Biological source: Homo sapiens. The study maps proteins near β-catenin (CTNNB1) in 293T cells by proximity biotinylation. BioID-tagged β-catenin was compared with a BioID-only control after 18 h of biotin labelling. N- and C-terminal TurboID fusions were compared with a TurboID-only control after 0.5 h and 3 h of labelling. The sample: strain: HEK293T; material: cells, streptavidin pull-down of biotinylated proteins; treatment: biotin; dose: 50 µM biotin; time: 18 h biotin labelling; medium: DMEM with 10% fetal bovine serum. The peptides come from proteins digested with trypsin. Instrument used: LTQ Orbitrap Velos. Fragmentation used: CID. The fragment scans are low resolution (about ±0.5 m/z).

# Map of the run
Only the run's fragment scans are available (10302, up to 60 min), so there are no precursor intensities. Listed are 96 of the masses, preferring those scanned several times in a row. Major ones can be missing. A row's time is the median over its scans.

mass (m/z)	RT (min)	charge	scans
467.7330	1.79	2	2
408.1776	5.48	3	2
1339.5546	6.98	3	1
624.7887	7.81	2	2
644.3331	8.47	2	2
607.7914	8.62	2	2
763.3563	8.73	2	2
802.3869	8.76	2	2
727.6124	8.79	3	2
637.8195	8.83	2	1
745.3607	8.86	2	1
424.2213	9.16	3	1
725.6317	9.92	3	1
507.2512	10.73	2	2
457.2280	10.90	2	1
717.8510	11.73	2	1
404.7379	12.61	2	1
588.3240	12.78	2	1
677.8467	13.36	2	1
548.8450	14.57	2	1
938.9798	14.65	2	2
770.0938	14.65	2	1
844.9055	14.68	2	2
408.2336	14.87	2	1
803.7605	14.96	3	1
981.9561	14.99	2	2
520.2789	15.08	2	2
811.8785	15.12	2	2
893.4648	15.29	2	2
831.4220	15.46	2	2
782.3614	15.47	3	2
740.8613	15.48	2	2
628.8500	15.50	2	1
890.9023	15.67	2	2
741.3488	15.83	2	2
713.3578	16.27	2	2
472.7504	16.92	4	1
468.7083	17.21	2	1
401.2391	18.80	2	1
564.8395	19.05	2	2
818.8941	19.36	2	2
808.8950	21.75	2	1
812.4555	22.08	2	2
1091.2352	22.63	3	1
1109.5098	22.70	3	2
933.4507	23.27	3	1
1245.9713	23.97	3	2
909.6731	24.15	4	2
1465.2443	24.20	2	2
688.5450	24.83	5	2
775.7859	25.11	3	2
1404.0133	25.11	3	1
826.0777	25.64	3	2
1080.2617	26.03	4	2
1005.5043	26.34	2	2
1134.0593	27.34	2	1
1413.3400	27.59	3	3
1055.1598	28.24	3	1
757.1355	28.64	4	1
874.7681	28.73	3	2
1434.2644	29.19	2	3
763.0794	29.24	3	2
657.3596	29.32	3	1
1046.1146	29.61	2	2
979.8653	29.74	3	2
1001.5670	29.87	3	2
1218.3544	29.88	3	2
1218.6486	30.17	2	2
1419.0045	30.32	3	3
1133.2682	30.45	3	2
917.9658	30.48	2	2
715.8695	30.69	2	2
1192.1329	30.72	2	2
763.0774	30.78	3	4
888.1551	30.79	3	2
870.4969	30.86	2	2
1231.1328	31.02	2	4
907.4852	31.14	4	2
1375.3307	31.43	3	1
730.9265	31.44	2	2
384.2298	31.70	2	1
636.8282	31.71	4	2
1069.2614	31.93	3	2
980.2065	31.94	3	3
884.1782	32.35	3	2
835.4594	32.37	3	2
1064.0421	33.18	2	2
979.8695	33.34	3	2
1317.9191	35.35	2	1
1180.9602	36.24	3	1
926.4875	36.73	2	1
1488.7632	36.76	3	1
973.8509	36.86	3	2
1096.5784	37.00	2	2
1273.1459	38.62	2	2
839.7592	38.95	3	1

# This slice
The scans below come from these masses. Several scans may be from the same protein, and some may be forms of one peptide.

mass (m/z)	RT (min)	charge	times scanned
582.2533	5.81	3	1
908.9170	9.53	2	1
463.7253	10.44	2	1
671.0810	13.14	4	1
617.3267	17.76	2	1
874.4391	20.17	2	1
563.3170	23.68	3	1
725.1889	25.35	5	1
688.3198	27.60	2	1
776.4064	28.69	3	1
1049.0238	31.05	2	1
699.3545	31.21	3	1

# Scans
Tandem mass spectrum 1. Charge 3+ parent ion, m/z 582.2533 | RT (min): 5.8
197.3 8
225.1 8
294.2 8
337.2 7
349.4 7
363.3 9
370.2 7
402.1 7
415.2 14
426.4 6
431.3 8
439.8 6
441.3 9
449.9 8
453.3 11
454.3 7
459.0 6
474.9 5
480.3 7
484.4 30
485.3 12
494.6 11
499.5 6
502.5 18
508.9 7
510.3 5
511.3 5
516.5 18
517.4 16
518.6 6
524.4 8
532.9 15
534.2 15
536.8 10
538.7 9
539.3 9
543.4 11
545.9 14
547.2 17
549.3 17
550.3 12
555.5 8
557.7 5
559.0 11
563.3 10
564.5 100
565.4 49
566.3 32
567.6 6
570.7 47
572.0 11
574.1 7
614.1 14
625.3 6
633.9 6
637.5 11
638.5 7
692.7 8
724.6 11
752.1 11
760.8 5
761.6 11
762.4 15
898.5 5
Annotation:
  637.5 y7
  898.5 y10
  449.9 y10++
  536.8 y12++
  692.7 y15++
  760.8 y16++
  225.1 b2
  337.2 b6++
  511.3 b10++
  633.9 b13++
  484.4 y11-H2O++
  545.9 b11-H2O++
  762.4 b16-H2O++
Call: SHHSHSSSSSSSASTSGK
Estimated probability: 0.99
Competing matches: none close
From: Mediator of RNA polymerase II transcription subunit 1 (MED1, Q15648)

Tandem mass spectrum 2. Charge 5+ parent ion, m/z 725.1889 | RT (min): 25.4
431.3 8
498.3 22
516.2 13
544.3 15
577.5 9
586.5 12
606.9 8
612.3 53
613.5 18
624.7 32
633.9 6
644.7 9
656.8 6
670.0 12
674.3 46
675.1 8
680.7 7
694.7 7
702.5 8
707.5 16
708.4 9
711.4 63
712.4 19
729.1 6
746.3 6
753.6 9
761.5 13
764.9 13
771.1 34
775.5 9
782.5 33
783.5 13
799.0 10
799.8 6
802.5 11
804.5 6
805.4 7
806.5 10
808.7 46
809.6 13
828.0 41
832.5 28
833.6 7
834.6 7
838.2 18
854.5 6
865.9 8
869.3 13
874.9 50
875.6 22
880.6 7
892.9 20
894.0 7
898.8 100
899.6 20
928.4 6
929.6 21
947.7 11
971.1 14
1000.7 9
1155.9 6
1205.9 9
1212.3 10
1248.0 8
Annotation:
  498.3 y4
  612.3 y5
  711.4 y6
  782.5 y7
  929.6 y8
  1000.7 y9
  828.0 y16++
  1155.9 b22++
  771.1 b22+++
  1212.3 b23++
  808.7 b23+++
  874.9 b25+++
  898.8 b26+++
  624.7 b17+++ or y18-H2O+++
  613.5 y5 isotope
  712.4 y6 isotope
  783.5 y7 isotope
Call: VIGTLEEVHMPQN(deam)GINHPGITALAQAFAVNPLLR
Estimated probability: 0.55
Competing matches: VIGTLEEVHMPQNGIN(deam)HPGITALAQAFAVNPLLR (0.20); VIGTLEEVHMPQ(deam)NGINHPGITALAQAFAVNPLLR (0.05)
The fragments leave the site open.
From: Ran GTPase-activating protein 1 (RANGAP1, P46060)

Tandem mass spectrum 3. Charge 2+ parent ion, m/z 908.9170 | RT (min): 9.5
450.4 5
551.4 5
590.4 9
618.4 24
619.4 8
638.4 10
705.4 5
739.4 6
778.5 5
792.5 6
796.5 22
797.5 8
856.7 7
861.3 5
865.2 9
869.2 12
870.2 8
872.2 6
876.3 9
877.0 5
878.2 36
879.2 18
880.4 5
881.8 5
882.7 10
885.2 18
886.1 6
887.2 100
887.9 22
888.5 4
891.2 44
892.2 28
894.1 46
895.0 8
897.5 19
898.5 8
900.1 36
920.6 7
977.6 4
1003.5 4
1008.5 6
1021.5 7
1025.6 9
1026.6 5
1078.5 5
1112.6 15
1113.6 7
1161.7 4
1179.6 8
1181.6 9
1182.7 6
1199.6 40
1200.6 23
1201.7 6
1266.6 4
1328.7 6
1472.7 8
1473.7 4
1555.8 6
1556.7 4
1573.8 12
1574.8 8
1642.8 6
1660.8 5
Annotation:
  450.4 y4
  551.4 y5
  638.4 y6
  739.4 y7
  796.5 y8
  897.5 y9
  1025.6 y10
  1112.6 y11
  1199.6 y12
  1328.7 y13
  1472.7 y15
  1573.8 y16
  618.4 b6
  705.4 b7
  792.5 b8
  920.6 b9
  1021.5 b10
  1078.5 b11
  1179.6 b12
  1266.6 b13
  1642.8 b17
  880.4 y9-NH3
  1008.5 y10-NH3
  1181.6 y12-H2O
  1003.5 b10-H2O
  1161.7 b12-H2O
  590.4 a6
  900.1 prec-H2O++
  619.4 b6 isotope
  797.5 y8 isotope
  898.5 y9 isotope
  1026.6 y10 isotope
  1113.6 y11 isotope
  1200.6 y12 isotope
  1473.7 y15 isotope
  1574.8 y16 isotope
Call: SRTGSESSQTGTSTTSSR
Estimated probability: 0.99
Competing matches: none close
From: Eukaryotic translation initiation factor 4B (EIF4B, P23588)

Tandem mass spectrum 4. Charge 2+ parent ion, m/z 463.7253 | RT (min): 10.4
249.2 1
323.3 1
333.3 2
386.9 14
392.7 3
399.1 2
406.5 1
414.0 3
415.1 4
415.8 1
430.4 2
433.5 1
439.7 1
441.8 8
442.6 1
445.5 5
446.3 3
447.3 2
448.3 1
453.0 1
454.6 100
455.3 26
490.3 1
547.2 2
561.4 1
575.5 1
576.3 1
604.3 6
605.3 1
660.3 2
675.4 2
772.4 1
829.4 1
Annotation:
  547.2 y7
  604.3 y8
  386.9 y10++
  454.6 prec-H2O++
  605.3 y8 isotope
Call: PGPAGGGGGGSR
Estimated probability: 0.99
Competing matches: none close
From: Telomerase RNA component interacting RNase (TRIR, Q9BQ61)

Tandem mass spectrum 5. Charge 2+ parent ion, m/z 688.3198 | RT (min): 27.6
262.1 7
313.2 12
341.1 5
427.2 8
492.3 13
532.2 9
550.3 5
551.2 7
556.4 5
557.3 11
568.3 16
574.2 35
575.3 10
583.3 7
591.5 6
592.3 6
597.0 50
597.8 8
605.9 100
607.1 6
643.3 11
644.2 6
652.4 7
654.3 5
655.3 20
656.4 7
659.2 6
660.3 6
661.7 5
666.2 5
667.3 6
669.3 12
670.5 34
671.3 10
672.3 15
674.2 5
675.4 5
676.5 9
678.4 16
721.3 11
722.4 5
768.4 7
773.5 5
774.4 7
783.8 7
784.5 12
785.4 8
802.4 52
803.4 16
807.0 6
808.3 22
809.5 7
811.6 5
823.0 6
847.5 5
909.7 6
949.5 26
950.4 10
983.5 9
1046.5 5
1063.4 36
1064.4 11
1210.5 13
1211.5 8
Annotation:
  313.2 y2
  427.2 y3
  574.2 y4
  721.3 y5
  808.3 y6
  568.3 b5
  655.3 b6
  802.4 b7
  949.5 b8
  1063.4 b9
  1210.5 b10
  557.3 y4-NH3
  550.3 b5-H2O
  551.2 b5-NH3
  1046.5 b9-NH3
  774.4 a7
  575.3 y4 isotope
  656.4 b6 isotope
  722.4 y5 isotope
  803.4 b7 isotope
  950.4 b8 isotope
  1064.4 b9 isotope
  1211.5 b10 isotope
Call: QVPNESFFNFF
Estimated probability: 0.99
Competing matches: none close
From: Nucleosome assembly protein 1-like 4 (NAP1L4, Q99733)

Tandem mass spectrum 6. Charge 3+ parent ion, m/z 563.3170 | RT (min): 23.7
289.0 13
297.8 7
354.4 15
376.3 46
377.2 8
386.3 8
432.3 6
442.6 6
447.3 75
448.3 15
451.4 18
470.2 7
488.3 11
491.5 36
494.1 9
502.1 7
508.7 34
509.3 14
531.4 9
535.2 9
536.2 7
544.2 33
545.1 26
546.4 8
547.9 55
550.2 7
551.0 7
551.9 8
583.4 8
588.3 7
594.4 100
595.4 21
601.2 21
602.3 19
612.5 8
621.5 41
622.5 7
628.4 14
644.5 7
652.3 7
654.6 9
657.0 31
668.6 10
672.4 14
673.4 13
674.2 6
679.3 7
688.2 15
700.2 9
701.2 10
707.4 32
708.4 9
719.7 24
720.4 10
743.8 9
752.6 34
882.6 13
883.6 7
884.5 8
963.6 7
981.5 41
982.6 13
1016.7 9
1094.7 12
Annotation:
  376.3 y3
  447.3 y4
  594.4 y5
  297.8 y5++
  707.4 y6
  354.4 y6++
  1016.7 y9
  508.7 y9++
  544.2 y10++
  688.2 y13++
  752.6 y14++
  488.3 b5
  672.4 b7
  882.6 b9
  981.5 b10
  491.5 b10++
  1094.7 b11
  547.9 b11++
  621.5 b12++
  657.0 b13++
  451.4 y8-H2O++
  470.2 b5-H2O
  963.6 b10-H2O
  612.5 b12-H2O++
  377.2 y3 isotope
  448.3 y4 isotope
  595.4 y5 isotope
  708.4 y6 isotope
  883.6 b9 isotope
  982.6 b10 isotope
Call: ALESSIAPIVIFASNR
Estimated probability: 0.99
Competing matches: none close
From: RuvB-like 1 (RUVBL1, Q9Y265)

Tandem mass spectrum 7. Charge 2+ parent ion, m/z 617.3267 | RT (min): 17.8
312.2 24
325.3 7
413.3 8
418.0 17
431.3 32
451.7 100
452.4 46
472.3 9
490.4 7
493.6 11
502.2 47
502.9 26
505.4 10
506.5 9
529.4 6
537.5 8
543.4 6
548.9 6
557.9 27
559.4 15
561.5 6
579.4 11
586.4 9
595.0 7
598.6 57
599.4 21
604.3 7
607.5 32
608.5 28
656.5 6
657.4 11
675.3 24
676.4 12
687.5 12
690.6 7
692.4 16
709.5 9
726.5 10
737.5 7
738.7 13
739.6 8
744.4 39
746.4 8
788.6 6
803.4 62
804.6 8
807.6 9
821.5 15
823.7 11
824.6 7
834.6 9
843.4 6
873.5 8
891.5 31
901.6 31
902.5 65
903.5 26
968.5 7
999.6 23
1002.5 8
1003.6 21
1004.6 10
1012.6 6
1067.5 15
Annotation:
  431.3 y4
  559.4 y5
  687.5 y7
  744.4 y8
  891.5 y9
  1004.6 y10
  490.4 b5
  604.3 b7
  675.3 b8
  803.4 b9
  999.6 b11
  873.5 y9-H2O
  325.3 b4-H2O
  472.3 b5-H2O
  529.4 b6-H2O
  657.4 b8-H2O
  676.4 b8 isotope
  804.6 b9 isotope
Call: AASIFGGAKPVDT
Estimated probability: 0.99
Competing matches: none close
From: Eukaryotic translation initiation factor 4B (EIF4B, P23588)

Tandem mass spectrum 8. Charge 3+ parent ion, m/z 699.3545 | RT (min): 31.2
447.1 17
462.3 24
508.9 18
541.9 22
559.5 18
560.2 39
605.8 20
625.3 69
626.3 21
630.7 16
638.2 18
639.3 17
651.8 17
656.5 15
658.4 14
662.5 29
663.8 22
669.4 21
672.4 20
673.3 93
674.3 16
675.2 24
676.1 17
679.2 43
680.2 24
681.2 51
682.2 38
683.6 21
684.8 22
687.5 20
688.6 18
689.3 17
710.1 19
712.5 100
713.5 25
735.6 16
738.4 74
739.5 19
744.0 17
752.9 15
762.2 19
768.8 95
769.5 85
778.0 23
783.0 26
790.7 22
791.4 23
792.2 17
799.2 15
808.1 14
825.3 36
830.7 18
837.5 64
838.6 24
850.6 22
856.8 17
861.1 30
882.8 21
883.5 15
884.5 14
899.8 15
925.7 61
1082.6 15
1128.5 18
Annotation:
  462.3 y4
  625.3 y5
  738.4 y6
  837.5 y7
  1082.6 y9
  541.9 y9++
  663.8 y11++
  712.5 y12++
  768.8 y13++
  825.3 y14++
  861.1 y15++
  925.7 y16++
  447.1 b4
  560.2 b5
  673.3 b6
  1128.5 b10
  626.3 y5 isotope
  674.3 b6 isotope
  739.5 y6 isotope
  838.6 y7 isotope
Call: DMEALLPLMNMVIYSIDK
Estimated probability: 0.99
Competing matches: none close
From: PAT complex subunit CCDC47 (CCDC47, Q96A33)

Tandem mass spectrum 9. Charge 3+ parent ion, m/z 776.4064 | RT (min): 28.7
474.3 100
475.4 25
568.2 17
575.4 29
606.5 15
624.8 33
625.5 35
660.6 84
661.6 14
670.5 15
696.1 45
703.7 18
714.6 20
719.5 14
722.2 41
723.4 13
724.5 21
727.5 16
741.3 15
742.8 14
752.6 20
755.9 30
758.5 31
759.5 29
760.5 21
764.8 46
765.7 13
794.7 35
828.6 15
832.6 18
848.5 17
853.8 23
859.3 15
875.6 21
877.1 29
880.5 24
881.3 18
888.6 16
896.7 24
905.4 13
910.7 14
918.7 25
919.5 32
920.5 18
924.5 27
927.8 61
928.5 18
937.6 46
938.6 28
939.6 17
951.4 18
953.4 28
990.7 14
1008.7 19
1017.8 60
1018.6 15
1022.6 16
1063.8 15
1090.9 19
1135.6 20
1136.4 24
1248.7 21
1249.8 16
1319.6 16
Annotation:
  474.3 y4
  575.4 y5
  722.2 y6
  880.5 y8
  937.6 y9
  1008.7 y10
  875.6 b7
  1022.6 b8
  1135.6 b9
  1248.7 b10
  624.8 b10++
  660.6 b11++
  696.1 b12++
  724.5 b13++
  877.1 b16++
  927.8 b17++
  919.5 y9-H2O
  794.7 b15-H2O++
  918.7 b17-H2O++
  1090.9 y20++ or b20++
  475.4 y4 isotope
  723.4 y6 isotope
  938.6 y9 isotope
  1249.8 b10 isotope
Call: FQELEDLFLLAAGTGFTPMVK
Estimated probability: 0.99
Competing matches: none close
From: Cytochrome b5 reductase 4 (CYB5R4, Q7L1T6)

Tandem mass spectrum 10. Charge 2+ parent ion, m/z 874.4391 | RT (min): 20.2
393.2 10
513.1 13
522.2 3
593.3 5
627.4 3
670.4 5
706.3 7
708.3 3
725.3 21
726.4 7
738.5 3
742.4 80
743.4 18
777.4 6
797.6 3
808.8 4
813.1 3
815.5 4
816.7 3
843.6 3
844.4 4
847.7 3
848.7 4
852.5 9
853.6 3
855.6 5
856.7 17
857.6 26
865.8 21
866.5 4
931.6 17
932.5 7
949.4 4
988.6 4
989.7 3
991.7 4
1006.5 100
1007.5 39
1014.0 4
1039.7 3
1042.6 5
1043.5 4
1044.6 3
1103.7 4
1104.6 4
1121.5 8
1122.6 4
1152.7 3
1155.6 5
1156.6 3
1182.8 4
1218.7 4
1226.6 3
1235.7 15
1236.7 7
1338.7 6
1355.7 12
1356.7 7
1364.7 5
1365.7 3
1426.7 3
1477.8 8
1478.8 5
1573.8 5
Annotation:
  393.2 y3
  522.2 y4
  593.3 y5
  706.3 y6
  777.4 y7
  1006.5 y10
  1121.5 y11
  1235.7 y12
  1364.7 y13
  1477.8 y14
  627.4 b5
  742.4 b6
  1042.6 b10
  1155.6 b11
  1226.6 b12
  1355.7 b13
  1426.7 b14
  1573.8 b15
  931.6 y9-H2O
  988.6 y10-H2O
  725.3 b6-NH3
  852.5 b8-H2O
  1338.7 b13-NH3
  865.8 prec-H2O++
  726.4 b6-NH3 isotope
  743.4 b6 isotope
  853.6 b8-H2O isotope
  1007.5 y10 isotope
  1043.5 b10 isotope
  1122.6 y11 isotope
  1156.6 b11 isotope
  1236.7 y12 isotope
  1356.7 b13 isotope
  1365.7 y13 isotope
  1478.8 y14 isotope
Call: NRLENDGATALAEAFR
Estimated probability: 0.99
Competing matches: none close
From: Ran GTPase-activating protein 1 (RANGAP1, P46060)

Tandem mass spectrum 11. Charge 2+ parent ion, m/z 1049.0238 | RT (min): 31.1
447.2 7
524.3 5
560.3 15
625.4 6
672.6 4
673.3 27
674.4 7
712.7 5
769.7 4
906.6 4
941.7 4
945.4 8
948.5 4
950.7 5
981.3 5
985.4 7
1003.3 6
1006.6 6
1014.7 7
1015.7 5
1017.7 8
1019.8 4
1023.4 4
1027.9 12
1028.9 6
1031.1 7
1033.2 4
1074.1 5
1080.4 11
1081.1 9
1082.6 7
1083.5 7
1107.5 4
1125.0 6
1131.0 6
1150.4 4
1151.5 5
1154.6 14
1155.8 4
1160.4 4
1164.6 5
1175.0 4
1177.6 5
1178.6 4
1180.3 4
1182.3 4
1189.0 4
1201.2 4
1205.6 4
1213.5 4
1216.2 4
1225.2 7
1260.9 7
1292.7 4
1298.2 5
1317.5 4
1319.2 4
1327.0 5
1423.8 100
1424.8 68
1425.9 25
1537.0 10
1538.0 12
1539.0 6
Annotation:
  625.4 y5
  1082.6 y9
  1423.8 y12
  1537.0 y13
  447.2 b4
  560.3 b5
  673.3 b6
  1014.7 b9
  674.4 b6 isotope
  1015.7 b9 isotope
  1424.8 y12 isotope
Call: DMEALLPLMNMVIYSIDK with an M+1 precursor
Estimated probability: 0.25
Competing matches: DMEALLPLMN(deam)MVIYSIDK (0.05)
A deamidated peptide is hard to tell from a heavier isotope of the unmodified one.
From: PAT complex subunit CCDC47 (CCDC47, Q96A33), if the peptide is right

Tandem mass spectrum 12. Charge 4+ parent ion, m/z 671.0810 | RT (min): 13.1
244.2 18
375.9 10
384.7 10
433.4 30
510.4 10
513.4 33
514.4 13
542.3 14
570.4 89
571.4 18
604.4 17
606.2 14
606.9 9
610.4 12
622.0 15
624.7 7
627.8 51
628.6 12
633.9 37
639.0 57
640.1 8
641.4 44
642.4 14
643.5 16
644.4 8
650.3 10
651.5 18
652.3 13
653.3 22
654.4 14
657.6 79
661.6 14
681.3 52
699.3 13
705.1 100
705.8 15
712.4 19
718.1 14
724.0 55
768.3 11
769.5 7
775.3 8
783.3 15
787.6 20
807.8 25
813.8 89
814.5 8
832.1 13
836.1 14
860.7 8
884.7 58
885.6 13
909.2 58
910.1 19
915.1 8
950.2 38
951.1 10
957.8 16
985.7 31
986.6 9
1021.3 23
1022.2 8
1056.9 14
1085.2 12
Annotation:
  244.2 y2
  513.4 y5
  570.4 y6
  641.4 y7
  712.4 y8
  832.1 y17++
  860.7 y18++
  909.2 y19++
  957.8 y20++
  639.0 y20+++
  542.3 b4
  768.3 b6
  384.7 b6++
  433.4 b7++
  510.4 b9++
  950.2 b17++
  633.9 b17+++
  985.7 b18++
  657.6 b18+++
  1021.3 b19++
  681.3 b19+++
  1056.9 b20++
  705.1 b20+++
  1085.2 b21++
  724.0 b21+++
  813.8 b24+++
  653.3 b5-H2O
  571.4 y6 isotope
  642.4 y7 isotope
Call: QRQEEPPPGPQRPDQSAAAAGPGDPK
Estimated probability: 0.99
Competing matches: none close
From: Telomerase RNA component interacting RNase (TRIR, Q9BQ61)

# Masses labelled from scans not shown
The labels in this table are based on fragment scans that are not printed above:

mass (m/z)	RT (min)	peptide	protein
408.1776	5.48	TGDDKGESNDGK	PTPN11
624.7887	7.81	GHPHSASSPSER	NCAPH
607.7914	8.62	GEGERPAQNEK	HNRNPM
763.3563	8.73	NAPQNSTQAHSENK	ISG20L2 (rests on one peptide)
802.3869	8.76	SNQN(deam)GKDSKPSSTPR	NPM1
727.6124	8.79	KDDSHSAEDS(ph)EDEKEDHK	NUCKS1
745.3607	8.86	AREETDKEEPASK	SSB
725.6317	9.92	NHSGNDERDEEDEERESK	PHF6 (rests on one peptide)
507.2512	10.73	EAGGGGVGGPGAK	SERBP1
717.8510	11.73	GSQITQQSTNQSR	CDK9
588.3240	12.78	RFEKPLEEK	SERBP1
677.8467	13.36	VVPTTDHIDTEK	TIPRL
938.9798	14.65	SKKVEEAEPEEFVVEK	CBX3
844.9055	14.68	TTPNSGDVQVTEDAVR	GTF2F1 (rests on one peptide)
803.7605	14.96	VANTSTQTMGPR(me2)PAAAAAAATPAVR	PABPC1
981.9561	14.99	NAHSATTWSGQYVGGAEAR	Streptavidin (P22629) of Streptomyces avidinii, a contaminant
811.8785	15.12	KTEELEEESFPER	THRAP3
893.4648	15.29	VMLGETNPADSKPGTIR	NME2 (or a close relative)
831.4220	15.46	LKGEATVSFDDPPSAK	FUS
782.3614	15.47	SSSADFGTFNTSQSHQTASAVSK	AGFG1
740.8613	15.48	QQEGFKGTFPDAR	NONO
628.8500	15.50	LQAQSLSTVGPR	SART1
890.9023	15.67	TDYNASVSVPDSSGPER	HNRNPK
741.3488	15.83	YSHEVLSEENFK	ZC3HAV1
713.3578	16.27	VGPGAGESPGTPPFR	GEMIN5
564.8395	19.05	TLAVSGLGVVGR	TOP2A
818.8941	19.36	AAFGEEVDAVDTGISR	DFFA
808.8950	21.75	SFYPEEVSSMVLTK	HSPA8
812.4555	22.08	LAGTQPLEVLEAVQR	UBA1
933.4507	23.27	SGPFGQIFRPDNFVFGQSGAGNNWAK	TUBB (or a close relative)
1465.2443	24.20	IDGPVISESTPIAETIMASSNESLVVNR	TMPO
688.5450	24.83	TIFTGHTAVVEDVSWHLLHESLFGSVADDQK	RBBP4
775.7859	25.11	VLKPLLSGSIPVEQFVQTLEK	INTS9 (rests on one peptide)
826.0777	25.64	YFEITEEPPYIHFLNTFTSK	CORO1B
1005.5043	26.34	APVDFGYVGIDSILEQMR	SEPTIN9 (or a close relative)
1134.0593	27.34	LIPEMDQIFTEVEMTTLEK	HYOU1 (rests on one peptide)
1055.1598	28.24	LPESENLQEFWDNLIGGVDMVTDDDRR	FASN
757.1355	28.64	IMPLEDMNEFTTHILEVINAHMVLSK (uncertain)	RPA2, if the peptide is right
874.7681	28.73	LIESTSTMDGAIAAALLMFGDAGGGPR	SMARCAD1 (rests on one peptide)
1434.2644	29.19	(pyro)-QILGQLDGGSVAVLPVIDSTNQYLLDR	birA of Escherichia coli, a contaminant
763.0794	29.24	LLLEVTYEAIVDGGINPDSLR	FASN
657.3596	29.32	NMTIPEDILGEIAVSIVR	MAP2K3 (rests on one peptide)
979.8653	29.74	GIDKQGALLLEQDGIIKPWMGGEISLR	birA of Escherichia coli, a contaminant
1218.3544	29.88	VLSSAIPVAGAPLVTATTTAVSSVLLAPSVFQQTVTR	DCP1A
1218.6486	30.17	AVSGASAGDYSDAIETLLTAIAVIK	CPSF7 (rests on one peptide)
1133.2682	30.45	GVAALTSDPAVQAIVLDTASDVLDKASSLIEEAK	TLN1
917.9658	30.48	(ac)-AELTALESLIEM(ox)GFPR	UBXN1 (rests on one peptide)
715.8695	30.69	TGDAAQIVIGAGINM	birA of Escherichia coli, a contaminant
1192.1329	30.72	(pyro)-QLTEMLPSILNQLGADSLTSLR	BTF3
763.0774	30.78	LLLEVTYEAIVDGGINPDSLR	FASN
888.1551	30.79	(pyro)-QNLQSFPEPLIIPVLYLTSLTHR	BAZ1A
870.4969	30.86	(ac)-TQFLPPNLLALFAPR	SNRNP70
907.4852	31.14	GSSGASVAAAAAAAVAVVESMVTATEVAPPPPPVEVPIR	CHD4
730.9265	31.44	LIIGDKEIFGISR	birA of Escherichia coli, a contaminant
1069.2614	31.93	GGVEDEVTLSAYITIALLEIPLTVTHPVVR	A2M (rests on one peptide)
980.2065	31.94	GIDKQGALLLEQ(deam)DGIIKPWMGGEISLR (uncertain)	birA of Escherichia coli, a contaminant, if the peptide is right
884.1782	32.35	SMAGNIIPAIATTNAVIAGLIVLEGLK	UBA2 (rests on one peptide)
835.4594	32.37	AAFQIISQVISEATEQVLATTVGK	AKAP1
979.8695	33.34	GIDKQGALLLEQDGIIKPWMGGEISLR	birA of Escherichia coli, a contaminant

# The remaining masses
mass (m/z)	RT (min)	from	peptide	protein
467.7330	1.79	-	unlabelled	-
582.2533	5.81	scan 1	SHHSHSSSSSSSASTSGK	MED1
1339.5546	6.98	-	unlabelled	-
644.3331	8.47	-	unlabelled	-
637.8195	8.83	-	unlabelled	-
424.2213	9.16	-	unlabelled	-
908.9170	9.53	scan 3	SRTGSESSQTGTSTTSSR	EIF4B
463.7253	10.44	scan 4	PGPAGGGGGGSR	TRIR
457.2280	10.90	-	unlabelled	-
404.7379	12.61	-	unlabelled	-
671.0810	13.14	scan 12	QRQEEPPPGPQRPDQSAAAAGPGDPK	TRIR
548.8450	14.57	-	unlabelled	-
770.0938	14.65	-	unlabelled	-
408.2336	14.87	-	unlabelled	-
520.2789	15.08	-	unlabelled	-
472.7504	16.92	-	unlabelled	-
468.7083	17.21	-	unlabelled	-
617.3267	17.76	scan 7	AASIFGGAKPVDT	EIF4B
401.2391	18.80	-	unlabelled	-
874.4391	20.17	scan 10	NRLENDGATALAEAFR	RANGAP1
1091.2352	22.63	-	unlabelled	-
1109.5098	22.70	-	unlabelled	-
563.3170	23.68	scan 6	ALESSIAPIVIFASNR	RUVBL1
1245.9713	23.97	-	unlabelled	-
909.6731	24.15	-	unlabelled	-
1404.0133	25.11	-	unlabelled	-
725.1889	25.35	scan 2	VIGTLEEVHMPQN(deam)GINHPGITALAQAFAVNPLLR (site uncertain)	RANGAP1
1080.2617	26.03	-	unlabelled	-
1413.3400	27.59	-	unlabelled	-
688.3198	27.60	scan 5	QVPNESFFNFF	NAP1L4
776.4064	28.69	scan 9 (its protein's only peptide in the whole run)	FQELEDLFLLAAGTGFTPMVK	CYB5R4 (rests on one peptide)
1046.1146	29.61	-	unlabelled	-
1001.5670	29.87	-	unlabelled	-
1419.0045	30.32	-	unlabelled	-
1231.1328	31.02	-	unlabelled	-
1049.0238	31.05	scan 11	DMEALLPLMNMVIYSIDK with an M+1 precursor (only a guess)	CCDC47, if the peptide is right
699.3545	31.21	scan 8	DMEALLPLMNMVIYSIDK	CCDC47
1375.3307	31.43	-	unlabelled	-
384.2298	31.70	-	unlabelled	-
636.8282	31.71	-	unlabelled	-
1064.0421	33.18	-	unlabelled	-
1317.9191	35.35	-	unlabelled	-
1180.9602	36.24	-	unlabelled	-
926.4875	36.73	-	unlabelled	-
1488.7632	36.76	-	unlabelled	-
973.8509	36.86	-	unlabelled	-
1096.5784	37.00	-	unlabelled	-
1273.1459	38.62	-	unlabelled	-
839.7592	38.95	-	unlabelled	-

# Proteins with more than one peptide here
- Scans 2 and 10: 2 peptides of Ran GTPase-activating protein 1 (RANGAP1, P46060). These scans cover residues 190-239 of its 587 residues.
- Scans 3 and 7: 2 peptides of Eukaryotic translation initiation factor 4B (EIF4B, P23588). These scans cover residues 357-369 and 418-435 of its 611 residues.
- Scans 4 and 12: 2 peptides of Telomerase RNA component interacting RNase (TRIR, Q9BQ61). These scans cover residues 16-27 and 79-104 of its 176 residues.